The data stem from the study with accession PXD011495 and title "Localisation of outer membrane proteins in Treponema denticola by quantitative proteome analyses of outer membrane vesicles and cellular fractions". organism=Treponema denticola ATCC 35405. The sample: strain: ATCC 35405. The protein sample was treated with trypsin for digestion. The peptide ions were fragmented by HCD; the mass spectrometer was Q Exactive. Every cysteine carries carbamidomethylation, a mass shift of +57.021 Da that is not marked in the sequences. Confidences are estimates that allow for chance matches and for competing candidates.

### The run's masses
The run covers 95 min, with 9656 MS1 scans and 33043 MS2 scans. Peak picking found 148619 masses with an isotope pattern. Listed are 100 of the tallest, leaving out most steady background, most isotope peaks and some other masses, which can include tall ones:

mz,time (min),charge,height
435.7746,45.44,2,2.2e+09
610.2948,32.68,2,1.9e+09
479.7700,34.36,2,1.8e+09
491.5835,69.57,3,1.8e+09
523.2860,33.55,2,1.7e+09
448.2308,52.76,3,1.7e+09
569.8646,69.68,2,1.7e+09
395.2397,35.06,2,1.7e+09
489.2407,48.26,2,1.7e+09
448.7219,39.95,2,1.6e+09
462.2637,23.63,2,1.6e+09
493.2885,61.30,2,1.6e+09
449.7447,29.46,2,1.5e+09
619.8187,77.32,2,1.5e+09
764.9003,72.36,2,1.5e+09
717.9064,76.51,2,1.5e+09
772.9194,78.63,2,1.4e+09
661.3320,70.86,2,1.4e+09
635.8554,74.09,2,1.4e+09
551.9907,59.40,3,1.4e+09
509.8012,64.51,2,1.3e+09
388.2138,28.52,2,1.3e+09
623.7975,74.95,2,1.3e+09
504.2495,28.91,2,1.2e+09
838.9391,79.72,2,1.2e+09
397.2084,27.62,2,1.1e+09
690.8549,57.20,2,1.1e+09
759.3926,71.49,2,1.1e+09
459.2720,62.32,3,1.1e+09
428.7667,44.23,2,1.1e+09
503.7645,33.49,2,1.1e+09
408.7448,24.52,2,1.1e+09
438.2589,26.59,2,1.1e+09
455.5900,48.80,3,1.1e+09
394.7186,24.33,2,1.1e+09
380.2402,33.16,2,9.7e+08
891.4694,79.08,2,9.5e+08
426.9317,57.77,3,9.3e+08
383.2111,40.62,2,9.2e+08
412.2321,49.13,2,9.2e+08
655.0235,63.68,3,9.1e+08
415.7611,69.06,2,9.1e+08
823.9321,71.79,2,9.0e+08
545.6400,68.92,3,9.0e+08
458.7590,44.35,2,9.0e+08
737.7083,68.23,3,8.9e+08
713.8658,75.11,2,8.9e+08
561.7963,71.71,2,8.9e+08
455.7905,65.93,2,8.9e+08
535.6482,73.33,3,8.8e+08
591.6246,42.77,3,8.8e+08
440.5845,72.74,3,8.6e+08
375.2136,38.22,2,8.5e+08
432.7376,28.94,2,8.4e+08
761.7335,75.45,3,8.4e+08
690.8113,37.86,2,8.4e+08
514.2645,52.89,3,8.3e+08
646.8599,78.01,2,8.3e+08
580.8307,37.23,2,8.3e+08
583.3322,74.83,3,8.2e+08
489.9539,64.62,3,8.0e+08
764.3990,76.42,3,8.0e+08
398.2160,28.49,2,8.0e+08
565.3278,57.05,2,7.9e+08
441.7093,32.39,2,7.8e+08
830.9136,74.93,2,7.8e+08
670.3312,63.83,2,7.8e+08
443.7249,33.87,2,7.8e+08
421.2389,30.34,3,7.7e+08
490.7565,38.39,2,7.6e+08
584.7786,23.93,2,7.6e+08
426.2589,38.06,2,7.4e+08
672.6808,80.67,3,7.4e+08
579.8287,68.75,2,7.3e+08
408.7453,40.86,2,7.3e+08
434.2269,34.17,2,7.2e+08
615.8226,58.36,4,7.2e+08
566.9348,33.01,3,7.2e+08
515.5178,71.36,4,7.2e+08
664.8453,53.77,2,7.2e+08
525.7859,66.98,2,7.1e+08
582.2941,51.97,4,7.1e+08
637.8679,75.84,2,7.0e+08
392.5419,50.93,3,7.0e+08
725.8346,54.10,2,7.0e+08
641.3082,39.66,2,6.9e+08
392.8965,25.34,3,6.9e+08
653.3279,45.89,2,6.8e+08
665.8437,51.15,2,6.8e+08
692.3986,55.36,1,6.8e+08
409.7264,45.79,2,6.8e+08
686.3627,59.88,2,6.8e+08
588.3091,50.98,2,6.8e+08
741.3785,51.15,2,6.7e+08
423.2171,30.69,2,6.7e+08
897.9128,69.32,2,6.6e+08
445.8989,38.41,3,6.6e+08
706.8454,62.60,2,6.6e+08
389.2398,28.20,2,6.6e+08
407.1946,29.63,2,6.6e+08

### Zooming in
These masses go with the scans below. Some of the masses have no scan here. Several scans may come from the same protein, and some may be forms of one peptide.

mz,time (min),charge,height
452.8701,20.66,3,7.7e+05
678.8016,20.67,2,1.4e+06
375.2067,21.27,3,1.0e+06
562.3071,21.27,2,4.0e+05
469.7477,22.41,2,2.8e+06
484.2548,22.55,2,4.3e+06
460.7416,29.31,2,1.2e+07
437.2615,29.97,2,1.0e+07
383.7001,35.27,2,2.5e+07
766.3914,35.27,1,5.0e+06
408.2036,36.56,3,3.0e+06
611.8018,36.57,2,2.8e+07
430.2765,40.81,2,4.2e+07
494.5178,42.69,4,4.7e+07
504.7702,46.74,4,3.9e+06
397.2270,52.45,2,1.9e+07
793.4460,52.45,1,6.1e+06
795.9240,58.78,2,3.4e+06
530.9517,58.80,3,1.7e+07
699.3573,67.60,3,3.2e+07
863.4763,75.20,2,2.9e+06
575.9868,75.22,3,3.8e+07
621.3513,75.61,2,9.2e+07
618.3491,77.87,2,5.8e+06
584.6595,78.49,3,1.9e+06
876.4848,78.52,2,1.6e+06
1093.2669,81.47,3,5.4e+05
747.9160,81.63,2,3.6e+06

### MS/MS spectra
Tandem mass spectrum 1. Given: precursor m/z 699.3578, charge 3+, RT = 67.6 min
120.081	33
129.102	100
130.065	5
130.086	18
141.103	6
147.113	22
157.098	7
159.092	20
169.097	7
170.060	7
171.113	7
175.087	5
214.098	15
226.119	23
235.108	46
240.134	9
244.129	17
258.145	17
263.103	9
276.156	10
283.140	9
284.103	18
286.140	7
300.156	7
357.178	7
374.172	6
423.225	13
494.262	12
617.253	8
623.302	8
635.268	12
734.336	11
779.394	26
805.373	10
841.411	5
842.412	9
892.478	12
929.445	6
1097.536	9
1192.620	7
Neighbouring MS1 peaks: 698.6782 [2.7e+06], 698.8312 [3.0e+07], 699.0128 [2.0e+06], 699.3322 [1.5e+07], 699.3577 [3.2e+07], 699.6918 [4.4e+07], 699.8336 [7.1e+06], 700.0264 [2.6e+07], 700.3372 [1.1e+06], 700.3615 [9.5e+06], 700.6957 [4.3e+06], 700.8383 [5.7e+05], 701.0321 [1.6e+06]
Peptide: DFDKEVAVGDKLGVEAFEK, very high
Fragment annotation: y1 147.113; y2 276.156; y3 423.225; y4 494.262; y5 623.302; y7 779.394; y8 892.478; y11 1192.620; b2 263.103; b5 635.268; b6 734.336; b7 805.373; y1-H2O 129.102; y1-NH3 130.086; y2-H2O 258.145; b5-H2O 617.253; a2 235.108; VG internal 157.098; VA internal 171.113; DK internal 244.129; GVE internal 286.140; EVA internal 300.156; GVEA internal 357.178; F immonium 120.081

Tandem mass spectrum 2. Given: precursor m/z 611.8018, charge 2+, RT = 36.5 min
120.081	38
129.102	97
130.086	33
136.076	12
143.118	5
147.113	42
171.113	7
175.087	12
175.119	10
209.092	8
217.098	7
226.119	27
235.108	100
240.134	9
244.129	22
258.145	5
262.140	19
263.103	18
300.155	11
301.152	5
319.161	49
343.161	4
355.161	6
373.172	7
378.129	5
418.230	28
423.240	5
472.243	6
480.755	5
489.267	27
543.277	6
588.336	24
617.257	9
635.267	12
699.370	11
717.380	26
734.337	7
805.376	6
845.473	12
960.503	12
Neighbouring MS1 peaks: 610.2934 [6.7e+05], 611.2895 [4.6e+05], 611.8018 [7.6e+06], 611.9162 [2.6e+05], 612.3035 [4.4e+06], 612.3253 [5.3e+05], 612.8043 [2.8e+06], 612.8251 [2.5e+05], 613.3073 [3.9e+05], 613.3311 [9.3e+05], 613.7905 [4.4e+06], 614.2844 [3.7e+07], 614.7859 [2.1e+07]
Compared with scan 1, the neutral mass is about 873.46 Da lighter. Shared peaks include scan 1's b2, b5, b6, b7 and y1. Moved by the same mass: scan 1's y11 to 319.161 (y3 here).
Peptide: DFDKEVAVGDK, very high
Fragment annotation: y1 147.113; y2 262.140; y3 319.161; y4 418.230; y5 489.267; y6 588.336; y7 717.380; y8 845.473; y8^2 423.240; y9 960.503; y9^2 480.755; b2 263.103; b3 378.129; b5 635.267; b6 734.337; b7 805.376; y1-H2O 129.102; y1-NH3 130.086; y2-H2O 244.129; y3-H2O 301.152; y5-NH3 472.243; y7-H2O 699.370; b5-H2O 617.257; a2 235.108; VA-CO internal 143.118; VA internal 171.113; KE-H2O internal 240.134; KE internal 258.145; EVA internal 300.155; AVGD internal 343.161; DKE-H2O internal 355.161; DKE internal 373.172; F immonium 120.081

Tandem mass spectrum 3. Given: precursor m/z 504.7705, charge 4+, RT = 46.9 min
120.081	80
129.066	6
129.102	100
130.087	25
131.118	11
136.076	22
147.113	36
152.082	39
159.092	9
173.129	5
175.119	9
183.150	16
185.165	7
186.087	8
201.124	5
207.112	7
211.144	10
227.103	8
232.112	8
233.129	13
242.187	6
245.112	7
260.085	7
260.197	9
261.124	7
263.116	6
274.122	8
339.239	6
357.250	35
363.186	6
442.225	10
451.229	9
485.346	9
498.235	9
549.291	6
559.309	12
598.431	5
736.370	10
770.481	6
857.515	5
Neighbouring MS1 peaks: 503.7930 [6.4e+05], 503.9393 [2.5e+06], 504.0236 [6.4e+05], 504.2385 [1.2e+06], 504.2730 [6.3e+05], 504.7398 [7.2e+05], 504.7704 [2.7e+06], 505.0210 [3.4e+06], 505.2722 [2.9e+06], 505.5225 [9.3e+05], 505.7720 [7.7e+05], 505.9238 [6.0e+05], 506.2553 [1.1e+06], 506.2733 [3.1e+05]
Peptide: [+42.0106]-HTSKPYAGQFSGDIKPLK, low
Fragment annotation: y1 147.113; y2 260.197; y3 357.250; y4 485.346; y5 598.431; y7 770.481; y8 857.515; y1-H2O 129.102; y1-NH3 130.087; y2-H2O 242.187; y3-H2O 339.239; b2-H2O 263.116; b9-NH3^2 498.235; a1 152.082; AG internal 129.066; PL-CO internal 183.150; GQ internal 186.087; PL internal 211.144; PY-CO internal 233.129; PY internal 261.124; F immonium 120.081; Y immonium 136.076

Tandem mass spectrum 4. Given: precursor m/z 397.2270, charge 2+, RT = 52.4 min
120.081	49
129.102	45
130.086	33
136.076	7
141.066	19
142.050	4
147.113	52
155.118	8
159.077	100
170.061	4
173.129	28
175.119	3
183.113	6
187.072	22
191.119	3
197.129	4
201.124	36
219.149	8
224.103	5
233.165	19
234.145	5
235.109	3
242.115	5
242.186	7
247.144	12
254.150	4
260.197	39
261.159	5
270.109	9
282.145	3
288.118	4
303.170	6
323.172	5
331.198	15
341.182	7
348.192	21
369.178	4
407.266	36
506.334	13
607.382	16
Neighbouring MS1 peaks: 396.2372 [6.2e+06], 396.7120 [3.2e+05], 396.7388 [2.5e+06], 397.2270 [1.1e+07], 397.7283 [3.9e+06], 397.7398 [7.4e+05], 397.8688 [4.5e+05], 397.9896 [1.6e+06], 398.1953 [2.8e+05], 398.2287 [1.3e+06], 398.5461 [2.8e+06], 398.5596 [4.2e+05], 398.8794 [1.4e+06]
Peptide: DATVFLK, high
Fragment annotation: y1 147.113; y2 260.197; y3 407.266; y4 506.334; y5 607.382; b2 187.072; b3 288.118; y1-H2O 129.102; y1-NH3 130.086; y2-H2O 242.186; y6-NH3^2 331.198; b3-H2O 270.109; b4-H2O 369.178; a2 159.077; TV-CO internal 173.129; TV-H2O internal 183.113; TV internal 201.124; VF-CO internal 219.149; FL-CO internal 233.165; VF internal 247.144; FL internal 261.159; TVF internal 348.192; F immonium 120.081

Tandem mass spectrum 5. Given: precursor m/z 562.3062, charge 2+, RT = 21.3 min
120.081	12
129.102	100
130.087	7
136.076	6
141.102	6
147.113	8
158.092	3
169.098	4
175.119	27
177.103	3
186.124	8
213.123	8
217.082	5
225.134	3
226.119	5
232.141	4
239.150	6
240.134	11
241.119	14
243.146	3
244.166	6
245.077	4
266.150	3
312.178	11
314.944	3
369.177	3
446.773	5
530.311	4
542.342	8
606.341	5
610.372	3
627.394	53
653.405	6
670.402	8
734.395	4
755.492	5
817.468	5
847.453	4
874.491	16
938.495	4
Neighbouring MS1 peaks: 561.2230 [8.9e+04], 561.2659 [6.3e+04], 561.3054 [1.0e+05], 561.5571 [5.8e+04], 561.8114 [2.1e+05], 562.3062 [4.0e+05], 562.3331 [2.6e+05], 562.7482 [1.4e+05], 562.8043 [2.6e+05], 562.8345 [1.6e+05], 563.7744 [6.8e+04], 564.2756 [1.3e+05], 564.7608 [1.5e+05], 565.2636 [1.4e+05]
Peptide: GKGFQGVM[+15.9949]KR, very high
Fragment annotation: y1 175.119; y5 606.341; y6 734.395; y8 938.495; b2 186.124; b3 243.146; y1-NH3 158.092; y5-CH4SO 542.342; y6-CH4SO 670.402; y7-CH4SO 817.468; y8-CH4SO 874.491; b2-NH3 169.098; b3-H2O 225.134; b3-NH3 226.119; precursor-CH4SO^2 530.311; F immonium 120.081

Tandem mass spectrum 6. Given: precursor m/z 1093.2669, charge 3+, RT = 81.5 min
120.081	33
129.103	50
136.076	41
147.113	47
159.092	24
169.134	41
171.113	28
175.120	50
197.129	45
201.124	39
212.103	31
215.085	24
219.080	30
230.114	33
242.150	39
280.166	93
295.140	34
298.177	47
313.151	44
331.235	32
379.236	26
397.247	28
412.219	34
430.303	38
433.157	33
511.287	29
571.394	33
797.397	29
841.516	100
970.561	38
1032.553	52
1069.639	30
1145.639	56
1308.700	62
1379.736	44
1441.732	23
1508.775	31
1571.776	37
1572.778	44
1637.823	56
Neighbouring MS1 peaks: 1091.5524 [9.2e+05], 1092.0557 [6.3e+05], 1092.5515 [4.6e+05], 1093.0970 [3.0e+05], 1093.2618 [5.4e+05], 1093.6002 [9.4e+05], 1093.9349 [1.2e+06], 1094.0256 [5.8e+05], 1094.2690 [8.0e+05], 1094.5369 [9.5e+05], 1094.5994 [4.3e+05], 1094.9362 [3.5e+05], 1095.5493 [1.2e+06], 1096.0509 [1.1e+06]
Peptide: IGMTQIFNEVGHLMPVTVIQVEPNTVVALK, high
Fragment annotation: y1 147.113; y3 331.235; y4 430.303; y8 841.516; y9 970.561; b2 171.113; b14 1571.776; y1-H2O 129.103; PVT-H2O internal 280.166; PNT-H2O internal 295.140; PVT internal 298.177; PNT internal 313.151; PVTV internal 397.247; PNTV internal 412.219; PNTVV internal 511.287; F immonium 120.081; b14 13C 1572.778

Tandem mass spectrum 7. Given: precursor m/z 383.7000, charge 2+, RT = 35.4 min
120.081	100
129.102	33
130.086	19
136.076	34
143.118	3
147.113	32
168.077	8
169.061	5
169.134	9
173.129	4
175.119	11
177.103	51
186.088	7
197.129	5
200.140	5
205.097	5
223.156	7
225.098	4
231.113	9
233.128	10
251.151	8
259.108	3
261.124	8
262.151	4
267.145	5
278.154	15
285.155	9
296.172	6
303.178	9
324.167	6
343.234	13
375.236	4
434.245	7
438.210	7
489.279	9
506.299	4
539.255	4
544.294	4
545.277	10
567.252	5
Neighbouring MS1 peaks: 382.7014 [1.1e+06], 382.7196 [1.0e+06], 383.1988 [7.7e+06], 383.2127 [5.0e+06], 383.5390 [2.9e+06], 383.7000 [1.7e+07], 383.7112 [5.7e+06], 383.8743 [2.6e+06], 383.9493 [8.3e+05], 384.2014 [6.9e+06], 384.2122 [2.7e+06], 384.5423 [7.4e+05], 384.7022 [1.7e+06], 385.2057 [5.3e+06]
Peptide: GFQGVMK, high
Fragment annotation: y1 147.113; y2 278.154; y4 434.245; b2 205.097; y1-H2O 129.102; y1-NH3 130.086; y2-NH3 261.124; y5-NH3 545.277; a2 177.103; QG internal 186.088; QGV internal 285.155; F immonium 120.081

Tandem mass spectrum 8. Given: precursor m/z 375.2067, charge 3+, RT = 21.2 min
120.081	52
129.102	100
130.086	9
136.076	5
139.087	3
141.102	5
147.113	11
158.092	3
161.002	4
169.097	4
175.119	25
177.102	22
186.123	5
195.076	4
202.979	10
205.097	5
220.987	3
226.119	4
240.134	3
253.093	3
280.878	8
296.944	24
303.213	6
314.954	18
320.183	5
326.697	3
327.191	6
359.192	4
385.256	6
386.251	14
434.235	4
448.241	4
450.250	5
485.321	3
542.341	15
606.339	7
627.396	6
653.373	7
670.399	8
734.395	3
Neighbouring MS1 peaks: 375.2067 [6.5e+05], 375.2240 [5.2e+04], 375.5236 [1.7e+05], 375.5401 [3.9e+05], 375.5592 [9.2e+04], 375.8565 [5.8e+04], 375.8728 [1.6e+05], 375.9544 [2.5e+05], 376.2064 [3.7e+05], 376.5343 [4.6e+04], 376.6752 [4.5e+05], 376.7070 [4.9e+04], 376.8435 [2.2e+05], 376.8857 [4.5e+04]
The same neutral mass as scan 5, in a different charge state and at about the same time. Shared peaks include scan 5's b2, y1, y5 and y6.
Peptide: GKGFQGVM[+15.9949]KR, very high
Fragment annotation: y1 175.119; y2 303.213; y3 450.250; y5 606.339; y6 734.395; b2 186.123; y1-NH3 158.092; y3-CH4SO 386.251; y4-CH4SO 485.321; y5-CH4SO 542.341; y6-CH4SO 670.399; y6-NH3^2 359.192; b2-NH3 169.097; b3-NH3 226.119; F immonium 120.081

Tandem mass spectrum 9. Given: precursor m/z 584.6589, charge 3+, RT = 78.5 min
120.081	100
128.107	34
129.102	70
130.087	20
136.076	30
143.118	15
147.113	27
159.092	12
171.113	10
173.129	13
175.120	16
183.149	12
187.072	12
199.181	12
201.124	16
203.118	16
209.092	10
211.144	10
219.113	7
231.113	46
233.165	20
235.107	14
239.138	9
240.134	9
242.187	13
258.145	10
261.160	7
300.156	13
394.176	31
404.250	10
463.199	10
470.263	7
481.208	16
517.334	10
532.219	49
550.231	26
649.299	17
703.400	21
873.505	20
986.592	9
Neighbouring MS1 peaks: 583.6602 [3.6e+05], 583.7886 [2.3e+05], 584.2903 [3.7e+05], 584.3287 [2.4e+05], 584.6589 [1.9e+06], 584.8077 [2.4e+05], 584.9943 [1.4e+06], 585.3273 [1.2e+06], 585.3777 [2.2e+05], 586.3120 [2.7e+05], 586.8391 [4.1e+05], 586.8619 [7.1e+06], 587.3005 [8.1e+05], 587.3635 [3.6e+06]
Peptide: [+26.0157]-FGYSSVVLGLGELKEK, high
Fragment annotation: y1 147.113; y3 404.250; y4 517.334; y6 703.400; y8 873.505; y9 986.592; b2 231.113; b3 394.176; b4 481.208; y1-H2O 129.102; y1-NH3 130.087; y2-H2O 258.145; b4-H2O 463.199; b5-H2O 550.231; b6-H2O 649.299; a2 203.118; LG-CO internal 143.118; LG internal 171.113; GE internal 187.072; LK internal 242.187; LGE internal 300.156; F immonium 120.081; Y immonium 136.076

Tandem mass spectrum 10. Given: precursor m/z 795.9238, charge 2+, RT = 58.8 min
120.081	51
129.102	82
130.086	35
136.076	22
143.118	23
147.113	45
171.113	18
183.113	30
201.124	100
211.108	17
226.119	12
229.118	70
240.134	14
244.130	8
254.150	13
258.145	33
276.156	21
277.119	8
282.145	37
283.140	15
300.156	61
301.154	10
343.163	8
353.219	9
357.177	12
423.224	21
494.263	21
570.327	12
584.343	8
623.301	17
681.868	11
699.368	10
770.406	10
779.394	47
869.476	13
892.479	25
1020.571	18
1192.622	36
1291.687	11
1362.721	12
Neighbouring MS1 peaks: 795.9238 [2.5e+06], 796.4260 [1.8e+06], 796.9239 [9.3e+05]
Against scan 1, this peptide measures about 505.22 Da lighter. Recurring here: scan 1's y1, y2, y3, y4, y5, y7, y8 and y11. Shifted by that mass: that scan's b6 to 229.118 (b2 here), b7 to 300.156 (b3 here).
Peptide: EVAVGDKLGVEAFEK, very high
Fragment annotation: y1 147.113; y2 276.156; y3 423.224; y4 494.263; y5 623.301; y7 779.394; y8 892.479; y9 1020.571; y11 1192.622; y12 1291.687; y13 1362.721; y13^2 681.868; b2 229.118; b3 300.156; b7 699.368; b9 869.476; y1-H2O 129.102; y1-NH3 130.086; y2-H2O 258.145; b2-H2O 211.108; b3-H2O 282.145; a2 201.124; VA-CO internal 143.118; VA internal 171.113; DK internal 244.130; FE internal 277.119; AVGD internal 343.163; GVEA internal 357.177; F immonium 120.081

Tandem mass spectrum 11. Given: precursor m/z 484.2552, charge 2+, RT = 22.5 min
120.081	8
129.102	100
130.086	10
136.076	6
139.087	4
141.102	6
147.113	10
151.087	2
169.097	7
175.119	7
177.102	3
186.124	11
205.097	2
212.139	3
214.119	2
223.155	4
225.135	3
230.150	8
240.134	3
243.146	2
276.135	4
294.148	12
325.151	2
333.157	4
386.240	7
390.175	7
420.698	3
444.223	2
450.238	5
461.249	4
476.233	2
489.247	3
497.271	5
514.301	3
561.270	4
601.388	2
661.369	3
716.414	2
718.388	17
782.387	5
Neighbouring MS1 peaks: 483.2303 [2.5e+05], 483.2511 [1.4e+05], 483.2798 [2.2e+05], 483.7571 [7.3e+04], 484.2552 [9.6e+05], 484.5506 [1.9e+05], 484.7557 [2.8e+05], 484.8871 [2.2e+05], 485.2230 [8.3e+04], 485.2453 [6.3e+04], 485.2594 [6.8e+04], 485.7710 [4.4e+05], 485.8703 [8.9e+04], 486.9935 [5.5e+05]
Against scan 5, this peptide measures about 156.10 Da lighter. The peaks in common include that scan's b2 and b3. Moved by the same mass: scan 5's y5 to 450.238 (y4 here), y8 to 782.387 (y7 here).
Peptide: GKGFQGVM[+15.9949]K, very high
Fragment annotation: y1 147.113; y2 294.148; y4 450.238; y7 782.387; b2 186.124; b3 243.146; y1-H2O 129.102; y1-NH3 130.086; y2-CH4SO 230.150; y2-H2O 276.135; y4-CH4SO 386.240; y5-CH4SO 514.301; y5-NH3 561.270; y6-CH4SO 661.369; y7-CH4SO 718.388; b2-NH3 169.097; b3-H2O 225.135; GFQ internal 333.157; GFQG internal 390.175; KGFQ internal 461.249; F immonium 120.081

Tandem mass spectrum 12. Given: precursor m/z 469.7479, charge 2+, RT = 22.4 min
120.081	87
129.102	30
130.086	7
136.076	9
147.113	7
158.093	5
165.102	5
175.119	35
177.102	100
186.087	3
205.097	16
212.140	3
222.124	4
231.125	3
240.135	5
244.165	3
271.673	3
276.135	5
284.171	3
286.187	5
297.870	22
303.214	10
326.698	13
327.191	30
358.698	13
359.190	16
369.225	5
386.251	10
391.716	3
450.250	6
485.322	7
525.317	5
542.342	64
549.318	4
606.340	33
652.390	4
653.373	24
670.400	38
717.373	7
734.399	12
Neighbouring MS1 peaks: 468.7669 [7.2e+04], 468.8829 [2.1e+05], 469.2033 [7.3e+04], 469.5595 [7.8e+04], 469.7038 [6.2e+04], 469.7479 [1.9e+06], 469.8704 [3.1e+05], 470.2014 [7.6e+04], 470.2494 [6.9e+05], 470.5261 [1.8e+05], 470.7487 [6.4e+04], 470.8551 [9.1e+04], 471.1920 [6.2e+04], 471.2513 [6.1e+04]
Against scan 5, the neutral mass is about 185.12 Da lighter. The peaks in common include that scan's y1, y5 and y6.
Peptide: GFQGVM[+15.9949]KR, very high
Fragment annotation: y1 175.119; y2 303.214; y3 450.250; y4 549.318; y5 606.340; y6 734.399; b2 205.097; y1-NH3 158.093; y2-NH3 286.187; y3-CH4SO 386.251; y4-CH4SO 485.322; y5-CH4SO 542.342; y6-CH4SO 670.400; y6-NH3 717.373; y6-NH3^2 359.190; a2 177.102; QG internal 186.087; FQ internal 276.135; F immonium 120.081

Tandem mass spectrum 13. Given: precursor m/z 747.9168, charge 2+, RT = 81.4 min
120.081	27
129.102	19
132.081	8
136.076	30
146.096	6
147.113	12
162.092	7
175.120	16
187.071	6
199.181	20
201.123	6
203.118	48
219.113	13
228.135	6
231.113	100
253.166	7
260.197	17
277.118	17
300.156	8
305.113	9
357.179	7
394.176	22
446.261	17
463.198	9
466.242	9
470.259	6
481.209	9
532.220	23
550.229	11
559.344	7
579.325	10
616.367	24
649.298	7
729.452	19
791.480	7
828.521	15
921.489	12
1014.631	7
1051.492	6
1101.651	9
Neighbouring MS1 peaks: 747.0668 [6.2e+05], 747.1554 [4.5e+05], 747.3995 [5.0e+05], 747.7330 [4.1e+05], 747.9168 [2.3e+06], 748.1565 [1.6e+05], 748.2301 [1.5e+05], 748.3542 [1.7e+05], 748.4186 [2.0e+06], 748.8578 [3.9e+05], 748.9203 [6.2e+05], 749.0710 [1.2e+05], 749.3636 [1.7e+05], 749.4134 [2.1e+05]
Against scan 9, this peptide measures about 257.14 Da lighter. Recurring here: that scan's b2, b3, b4 and y1. Moved by the same mass: scan 9's y4 to 260.197 (y2 here), y6 to 446.261 (y4 here), y8 to 616.367 (y6 here), y9 to 729.452 (y7 here).
Peptide: [+26.0157]-FGYSSVVLGLGELK, high
Fragment annotation: y1 147.113; y2 260.197; y4 446.261; y5 559.344; y6 616.367; y7 729.452; y8 828.521; y11 1101.651; b2 231.113; b3 394.176; b4 481.209; y1-H2O 129.102; b4-H2O 463.198; b5-H2O 550.229; b6-H2O 649.298; a1 146.096; a2 203.118; GE internal 187.071; GLG internal 228.135; LGE internal 300.156; GLGE internal 357.179; F immonium 120.081; Y immonium 136.076

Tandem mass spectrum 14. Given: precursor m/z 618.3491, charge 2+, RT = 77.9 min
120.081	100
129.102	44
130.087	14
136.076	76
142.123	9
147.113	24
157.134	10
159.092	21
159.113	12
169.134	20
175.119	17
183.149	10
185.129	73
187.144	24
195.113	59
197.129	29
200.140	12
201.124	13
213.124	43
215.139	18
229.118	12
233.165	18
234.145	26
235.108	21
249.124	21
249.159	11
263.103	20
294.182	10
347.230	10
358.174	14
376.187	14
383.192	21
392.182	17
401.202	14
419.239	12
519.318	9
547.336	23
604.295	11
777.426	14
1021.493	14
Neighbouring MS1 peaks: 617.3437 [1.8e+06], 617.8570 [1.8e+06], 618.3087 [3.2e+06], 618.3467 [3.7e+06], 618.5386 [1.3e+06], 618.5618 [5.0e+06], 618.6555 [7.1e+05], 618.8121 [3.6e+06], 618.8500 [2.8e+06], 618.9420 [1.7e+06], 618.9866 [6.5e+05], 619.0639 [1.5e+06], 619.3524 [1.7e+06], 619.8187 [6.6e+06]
Peptide: [+26.0157]-VSYLDITAISK, high
Fragment annotation: y1 147.113; y2 234.145; y3 347.230; y5 519.318; b2 213.124; b3 376.187; b5 604.295; y1-H2O 129.102; y1-NH3 130.087; b2-H2O 195.113; b3-H2O 358.174; a2 185.129; YLD internal 392.182; DITA internal 401.202; Y immonium 136.076

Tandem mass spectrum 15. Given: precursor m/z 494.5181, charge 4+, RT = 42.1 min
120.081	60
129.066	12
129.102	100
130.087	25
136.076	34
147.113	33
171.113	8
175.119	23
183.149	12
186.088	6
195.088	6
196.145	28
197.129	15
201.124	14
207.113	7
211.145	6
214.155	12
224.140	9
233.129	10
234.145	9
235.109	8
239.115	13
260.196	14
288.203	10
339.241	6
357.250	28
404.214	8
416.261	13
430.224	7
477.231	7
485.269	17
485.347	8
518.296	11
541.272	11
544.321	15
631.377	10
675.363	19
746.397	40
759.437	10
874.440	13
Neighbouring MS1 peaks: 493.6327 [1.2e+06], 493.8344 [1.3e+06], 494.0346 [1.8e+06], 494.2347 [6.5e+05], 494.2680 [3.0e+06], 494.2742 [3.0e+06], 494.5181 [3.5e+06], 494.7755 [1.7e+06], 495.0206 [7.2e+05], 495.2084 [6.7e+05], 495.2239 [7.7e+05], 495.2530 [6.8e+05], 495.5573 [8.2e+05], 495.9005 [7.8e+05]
Peptide: HTSKPYAGQFSGDIKPLK selected as M+1, high
Fragment annotation: y1 147.113; y2 260.196; y3 357.250; y4 485.347; b2 239.115; y1-H2O 129.102; y1-NH3 130.087; y3-H2O 339.241; b9-NH3^2 477.231; F immonium 120.081; Y immonium 136.076

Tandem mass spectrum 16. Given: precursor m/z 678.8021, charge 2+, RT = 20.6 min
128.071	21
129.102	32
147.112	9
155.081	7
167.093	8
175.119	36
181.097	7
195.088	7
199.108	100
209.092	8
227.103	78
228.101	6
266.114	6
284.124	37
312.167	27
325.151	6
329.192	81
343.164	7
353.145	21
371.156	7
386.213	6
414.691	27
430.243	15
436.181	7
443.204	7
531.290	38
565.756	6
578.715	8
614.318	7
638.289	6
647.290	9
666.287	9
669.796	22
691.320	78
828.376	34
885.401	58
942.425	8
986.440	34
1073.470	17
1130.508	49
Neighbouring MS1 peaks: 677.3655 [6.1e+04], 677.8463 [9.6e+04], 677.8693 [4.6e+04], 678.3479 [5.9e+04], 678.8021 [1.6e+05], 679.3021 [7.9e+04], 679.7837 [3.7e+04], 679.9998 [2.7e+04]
Peptide: [+26.0157]-EAGSTGHCTTPGR, high
Fragment annotation: y1 175.119; y3 329.192; y4 430.243; y5 531.290; y6 691.320; y7 828.376; y7^2 414.691; y8 885.401; y8^2 443.204; y9 986.440; y10 1073.470; y11 1130.508; y11^2 565.756; b2 227.103; b3 284.124; b4 371.156; b7 666.287; y3-NH3 312.167; b2-H2O 209.092; b3-H2O 266.114; b4-H2O 353.145; a1 128.071; a2 199.108; a4 343.164; a7 638.289; precursor-H2O^2 669.796; PG internal 155.081; GH-CO internal 167.093; GH internal 195.088

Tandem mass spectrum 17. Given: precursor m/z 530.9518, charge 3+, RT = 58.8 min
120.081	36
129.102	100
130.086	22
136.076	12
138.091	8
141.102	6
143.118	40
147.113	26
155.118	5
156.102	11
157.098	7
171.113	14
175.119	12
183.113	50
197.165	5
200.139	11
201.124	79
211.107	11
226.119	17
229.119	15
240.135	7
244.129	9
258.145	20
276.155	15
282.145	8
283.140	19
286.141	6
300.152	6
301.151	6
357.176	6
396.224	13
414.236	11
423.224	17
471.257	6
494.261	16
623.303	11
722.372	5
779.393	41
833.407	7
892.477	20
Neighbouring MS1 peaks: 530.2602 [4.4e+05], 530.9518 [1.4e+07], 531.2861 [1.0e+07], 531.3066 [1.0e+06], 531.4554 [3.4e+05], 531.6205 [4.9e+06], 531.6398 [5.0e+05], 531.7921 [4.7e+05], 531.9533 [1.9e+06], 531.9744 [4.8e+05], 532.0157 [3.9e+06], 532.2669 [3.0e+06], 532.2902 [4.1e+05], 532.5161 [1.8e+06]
Same neutral mass as scan 10, at another charge and at about the same time. Shared peaks include that scan's b3, y1, y2, y3, y4, y5, y7 and y8.
Peptide: EVAVGDKLGVEAFEK, very high
Fragment annotation: y1 147.113; y2 276.155; y3 423.224; y4 494.261; y5 623.303; y6 722.372; y7 779.393; y8 892.477; b2 229.119; b3 300.152; y1-H2O 129.102; y1-NH3 130.086; y2-H2O 258.145; b2-H2O 211.107; b3-H2O 282.145; a2 201.124; VA-CO internal 143.118; VG internal 157.098; VA internal 171.113; DK internal 244.129; GVE internal 286.141; GDK internal 301.151; GVEA internal 357.176; GDKL internal 414.236; F immonium 120.081

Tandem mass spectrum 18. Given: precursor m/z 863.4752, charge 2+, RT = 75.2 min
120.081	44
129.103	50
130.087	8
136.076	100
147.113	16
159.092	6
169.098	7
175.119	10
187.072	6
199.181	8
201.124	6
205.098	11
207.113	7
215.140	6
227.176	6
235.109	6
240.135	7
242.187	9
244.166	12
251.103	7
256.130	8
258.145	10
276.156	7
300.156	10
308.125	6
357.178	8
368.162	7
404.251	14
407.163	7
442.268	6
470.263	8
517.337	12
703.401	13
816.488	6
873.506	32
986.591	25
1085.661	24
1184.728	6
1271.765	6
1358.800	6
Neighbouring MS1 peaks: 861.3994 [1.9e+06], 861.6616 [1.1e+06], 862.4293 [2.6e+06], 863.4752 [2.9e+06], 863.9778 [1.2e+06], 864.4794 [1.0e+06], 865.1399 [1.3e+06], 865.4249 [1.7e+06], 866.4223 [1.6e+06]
Compared with scan 9, this peptide measures about 26.02 Da lighter. Recurring here: that scan's y1, y3, y4, y6, y8 and y9. Shifted by that mass: that scan's b2 to 205.098, b3 to 368.162.
Peptide: FGYSSVVLGLGELKEK, very high
Fragment annotation: y1 147.113; y2 276.156; y3 404.251; y4 517.337; y6 703.401; y7 816.488; y8 873.506; y9 986.591; y10 1085.661; y11 1184.728; y12 1271.765; y13 1358.800; b2 205.098; b3 368.162; y1-H2O 129.103; y1-NH3 130.087; y2-H2O 258.145; GE internal 187.072; LK internal 242.187; YS internal 251.103; LGE internal 300.156; GYS internal 308.125; GLGE internal 357.178; F immonium 120.081; Y immonium 136.076

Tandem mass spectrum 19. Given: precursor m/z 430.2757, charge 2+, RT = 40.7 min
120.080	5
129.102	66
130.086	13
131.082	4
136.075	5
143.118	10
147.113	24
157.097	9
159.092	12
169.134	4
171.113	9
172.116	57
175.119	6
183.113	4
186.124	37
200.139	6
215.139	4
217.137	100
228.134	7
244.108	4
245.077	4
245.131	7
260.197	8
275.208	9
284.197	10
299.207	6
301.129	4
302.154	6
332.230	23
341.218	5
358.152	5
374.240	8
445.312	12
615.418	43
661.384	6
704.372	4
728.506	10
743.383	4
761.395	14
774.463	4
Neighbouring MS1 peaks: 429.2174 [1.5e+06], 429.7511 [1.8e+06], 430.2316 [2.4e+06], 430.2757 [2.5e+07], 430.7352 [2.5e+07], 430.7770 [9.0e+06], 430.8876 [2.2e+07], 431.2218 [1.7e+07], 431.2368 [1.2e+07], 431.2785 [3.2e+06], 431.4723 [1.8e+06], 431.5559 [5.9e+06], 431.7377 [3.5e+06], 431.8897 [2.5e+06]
Peptide: MIGLIGKK, very high
Fragment annotation: y1 147.113; y2 275.208; y3 332.230; y4 445.312; y6 615.418; y7 728.506; b2 245.131; b3 302.154; y1-H2O 129.102; y1-NH3 130.086; a2 217.137; IG-CO internal 143.118; IG internal 171.113; GK internal 186.124; IGL internal 284.197; IGK internal 299.207; GLIG internal 341.218

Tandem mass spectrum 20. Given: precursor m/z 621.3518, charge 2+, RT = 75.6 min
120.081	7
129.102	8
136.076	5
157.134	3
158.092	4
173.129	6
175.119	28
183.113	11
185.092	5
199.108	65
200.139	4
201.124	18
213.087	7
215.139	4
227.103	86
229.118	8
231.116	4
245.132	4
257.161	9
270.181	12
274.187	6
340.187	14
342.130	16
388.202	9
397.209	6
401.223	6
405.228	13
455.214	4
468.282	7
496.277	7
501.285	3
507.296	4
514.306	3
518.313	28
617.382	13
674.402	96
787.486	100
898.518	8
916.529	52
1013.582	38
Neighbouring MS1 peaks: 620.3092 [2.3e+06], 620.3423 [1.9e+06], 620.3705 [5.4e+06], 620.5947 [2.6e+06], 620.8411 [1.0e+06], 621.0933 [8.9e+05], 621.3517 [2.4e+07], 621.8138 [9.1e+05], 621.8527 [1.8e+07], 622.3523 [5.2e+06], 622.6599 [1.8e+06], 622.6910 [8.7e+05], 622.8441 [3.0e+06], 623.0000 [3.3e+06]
Peptide: IDPELGVIMVR, very high
Fragment annotation: y1 175.119; y2 274.187; y3 405.228; y4 518.313; y5 617.382; y6 674.402; y7 787.486; y8 916.529; y9 1013.582; y9^2 507.296; b2 229.118; b4 455.214; y1-NH3 158.092; y2-NH3 257.161; y3-NH3 388.202; y4-NH3 501.285; y8-H2O 898.518; a2 201.124; DP-CO internal 185.092; PE-CO internal 199.108; DP internal 213.087; PE internal 227.103; MV internal 231.116; IM internal 245.132; LGV internal 270.181; PEL internal 340.187; DPE internal 342.130; PELG internal 397.209; GVIM internal 401.223; PELGV internal 496.277

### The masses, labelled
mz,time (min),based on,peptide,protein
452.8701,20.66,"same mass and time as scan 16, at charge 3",[+26.0157]-EAGSTGHCTTPGR,rplC
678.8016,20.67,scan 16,[+26.0157]-EAGSTGHCTTPGR,rplC
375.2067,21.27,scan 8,GKGFQGVM[+15.9949]KR,rplC
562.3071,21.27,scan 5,GKGFQGVM[+15.9949]KR,rplC
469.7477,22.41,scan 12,GFQGVM[+15.9949]KR,rplC
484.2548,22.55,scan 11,GKGFQGVM[+15.9949]K,rplC
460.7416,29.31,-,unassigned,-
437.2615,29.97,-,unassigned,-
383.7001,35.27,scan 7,GFQGVMK,rplC
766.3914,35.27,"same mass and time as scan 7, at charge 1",GFQGVMK,rplC
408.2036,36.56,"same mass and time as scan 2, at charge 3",DFDKEVAVGDK,rplC
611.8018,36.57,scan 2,DFDKEVAVGDK,rplC
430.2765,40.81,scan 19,MIGLIGKK,rplC
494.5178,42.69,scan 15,HTSKPYAGQFSGDIKPLK selected as M+1,rplC
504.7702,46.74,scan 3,[+42.0106]-HTSKPYAGQFSGDIKPLK (only a guess),"rplC, if the peptide is right"
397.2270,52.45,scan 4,DATVFLK,rplC
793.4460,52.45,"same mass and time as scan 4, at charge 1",DATVFLK,rplC
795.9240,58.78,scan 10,EVAVGDKLGVEAFEK,rplC
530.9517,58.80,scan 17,EVAVGDKLGVEAFEK,rplC
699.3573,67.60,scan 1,DFDKEVAVGDKLGVEAFEK,rplC
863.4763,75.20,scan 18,FGYSSVVLGLGELKEK,rplC
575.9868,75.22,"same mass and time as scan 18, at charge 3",FGYSSVVLGLGELKEK,rplC
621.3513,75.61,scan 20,IDPELGVIMVR,rplC
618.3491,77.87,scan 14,[+26.0157]-VSYLDITAISK,rplC
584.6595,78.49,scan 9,[+26.0157]-FGYSSVVLGLGELKEK,rplC
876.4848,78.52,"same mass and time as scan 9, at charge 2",[+26.0157]-FGYSSVVLGLGELKEK,rplC
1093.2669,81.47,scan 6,IGMTQIFNEVGHLMPVTVIQVEPNTVVALK,rplC
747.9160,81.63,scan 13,[+26.0157]-FGYSSVVLGLGELK,rplC

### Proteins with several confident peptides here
- Scans 1, 2, 4, 5, 6, 7, 8, 9, 10, 11, 12, 13, 14, 15, 16, 17, 18, 19 and 20: 16 peptides of Large ribosomal subunit protein uL3 (rplC, Q73PN1). These scans cover residues 1-38, 43-76, 83-122, 139-151, 177-187 and 195-201 of its 208 residues. Scan 3 may belong here too.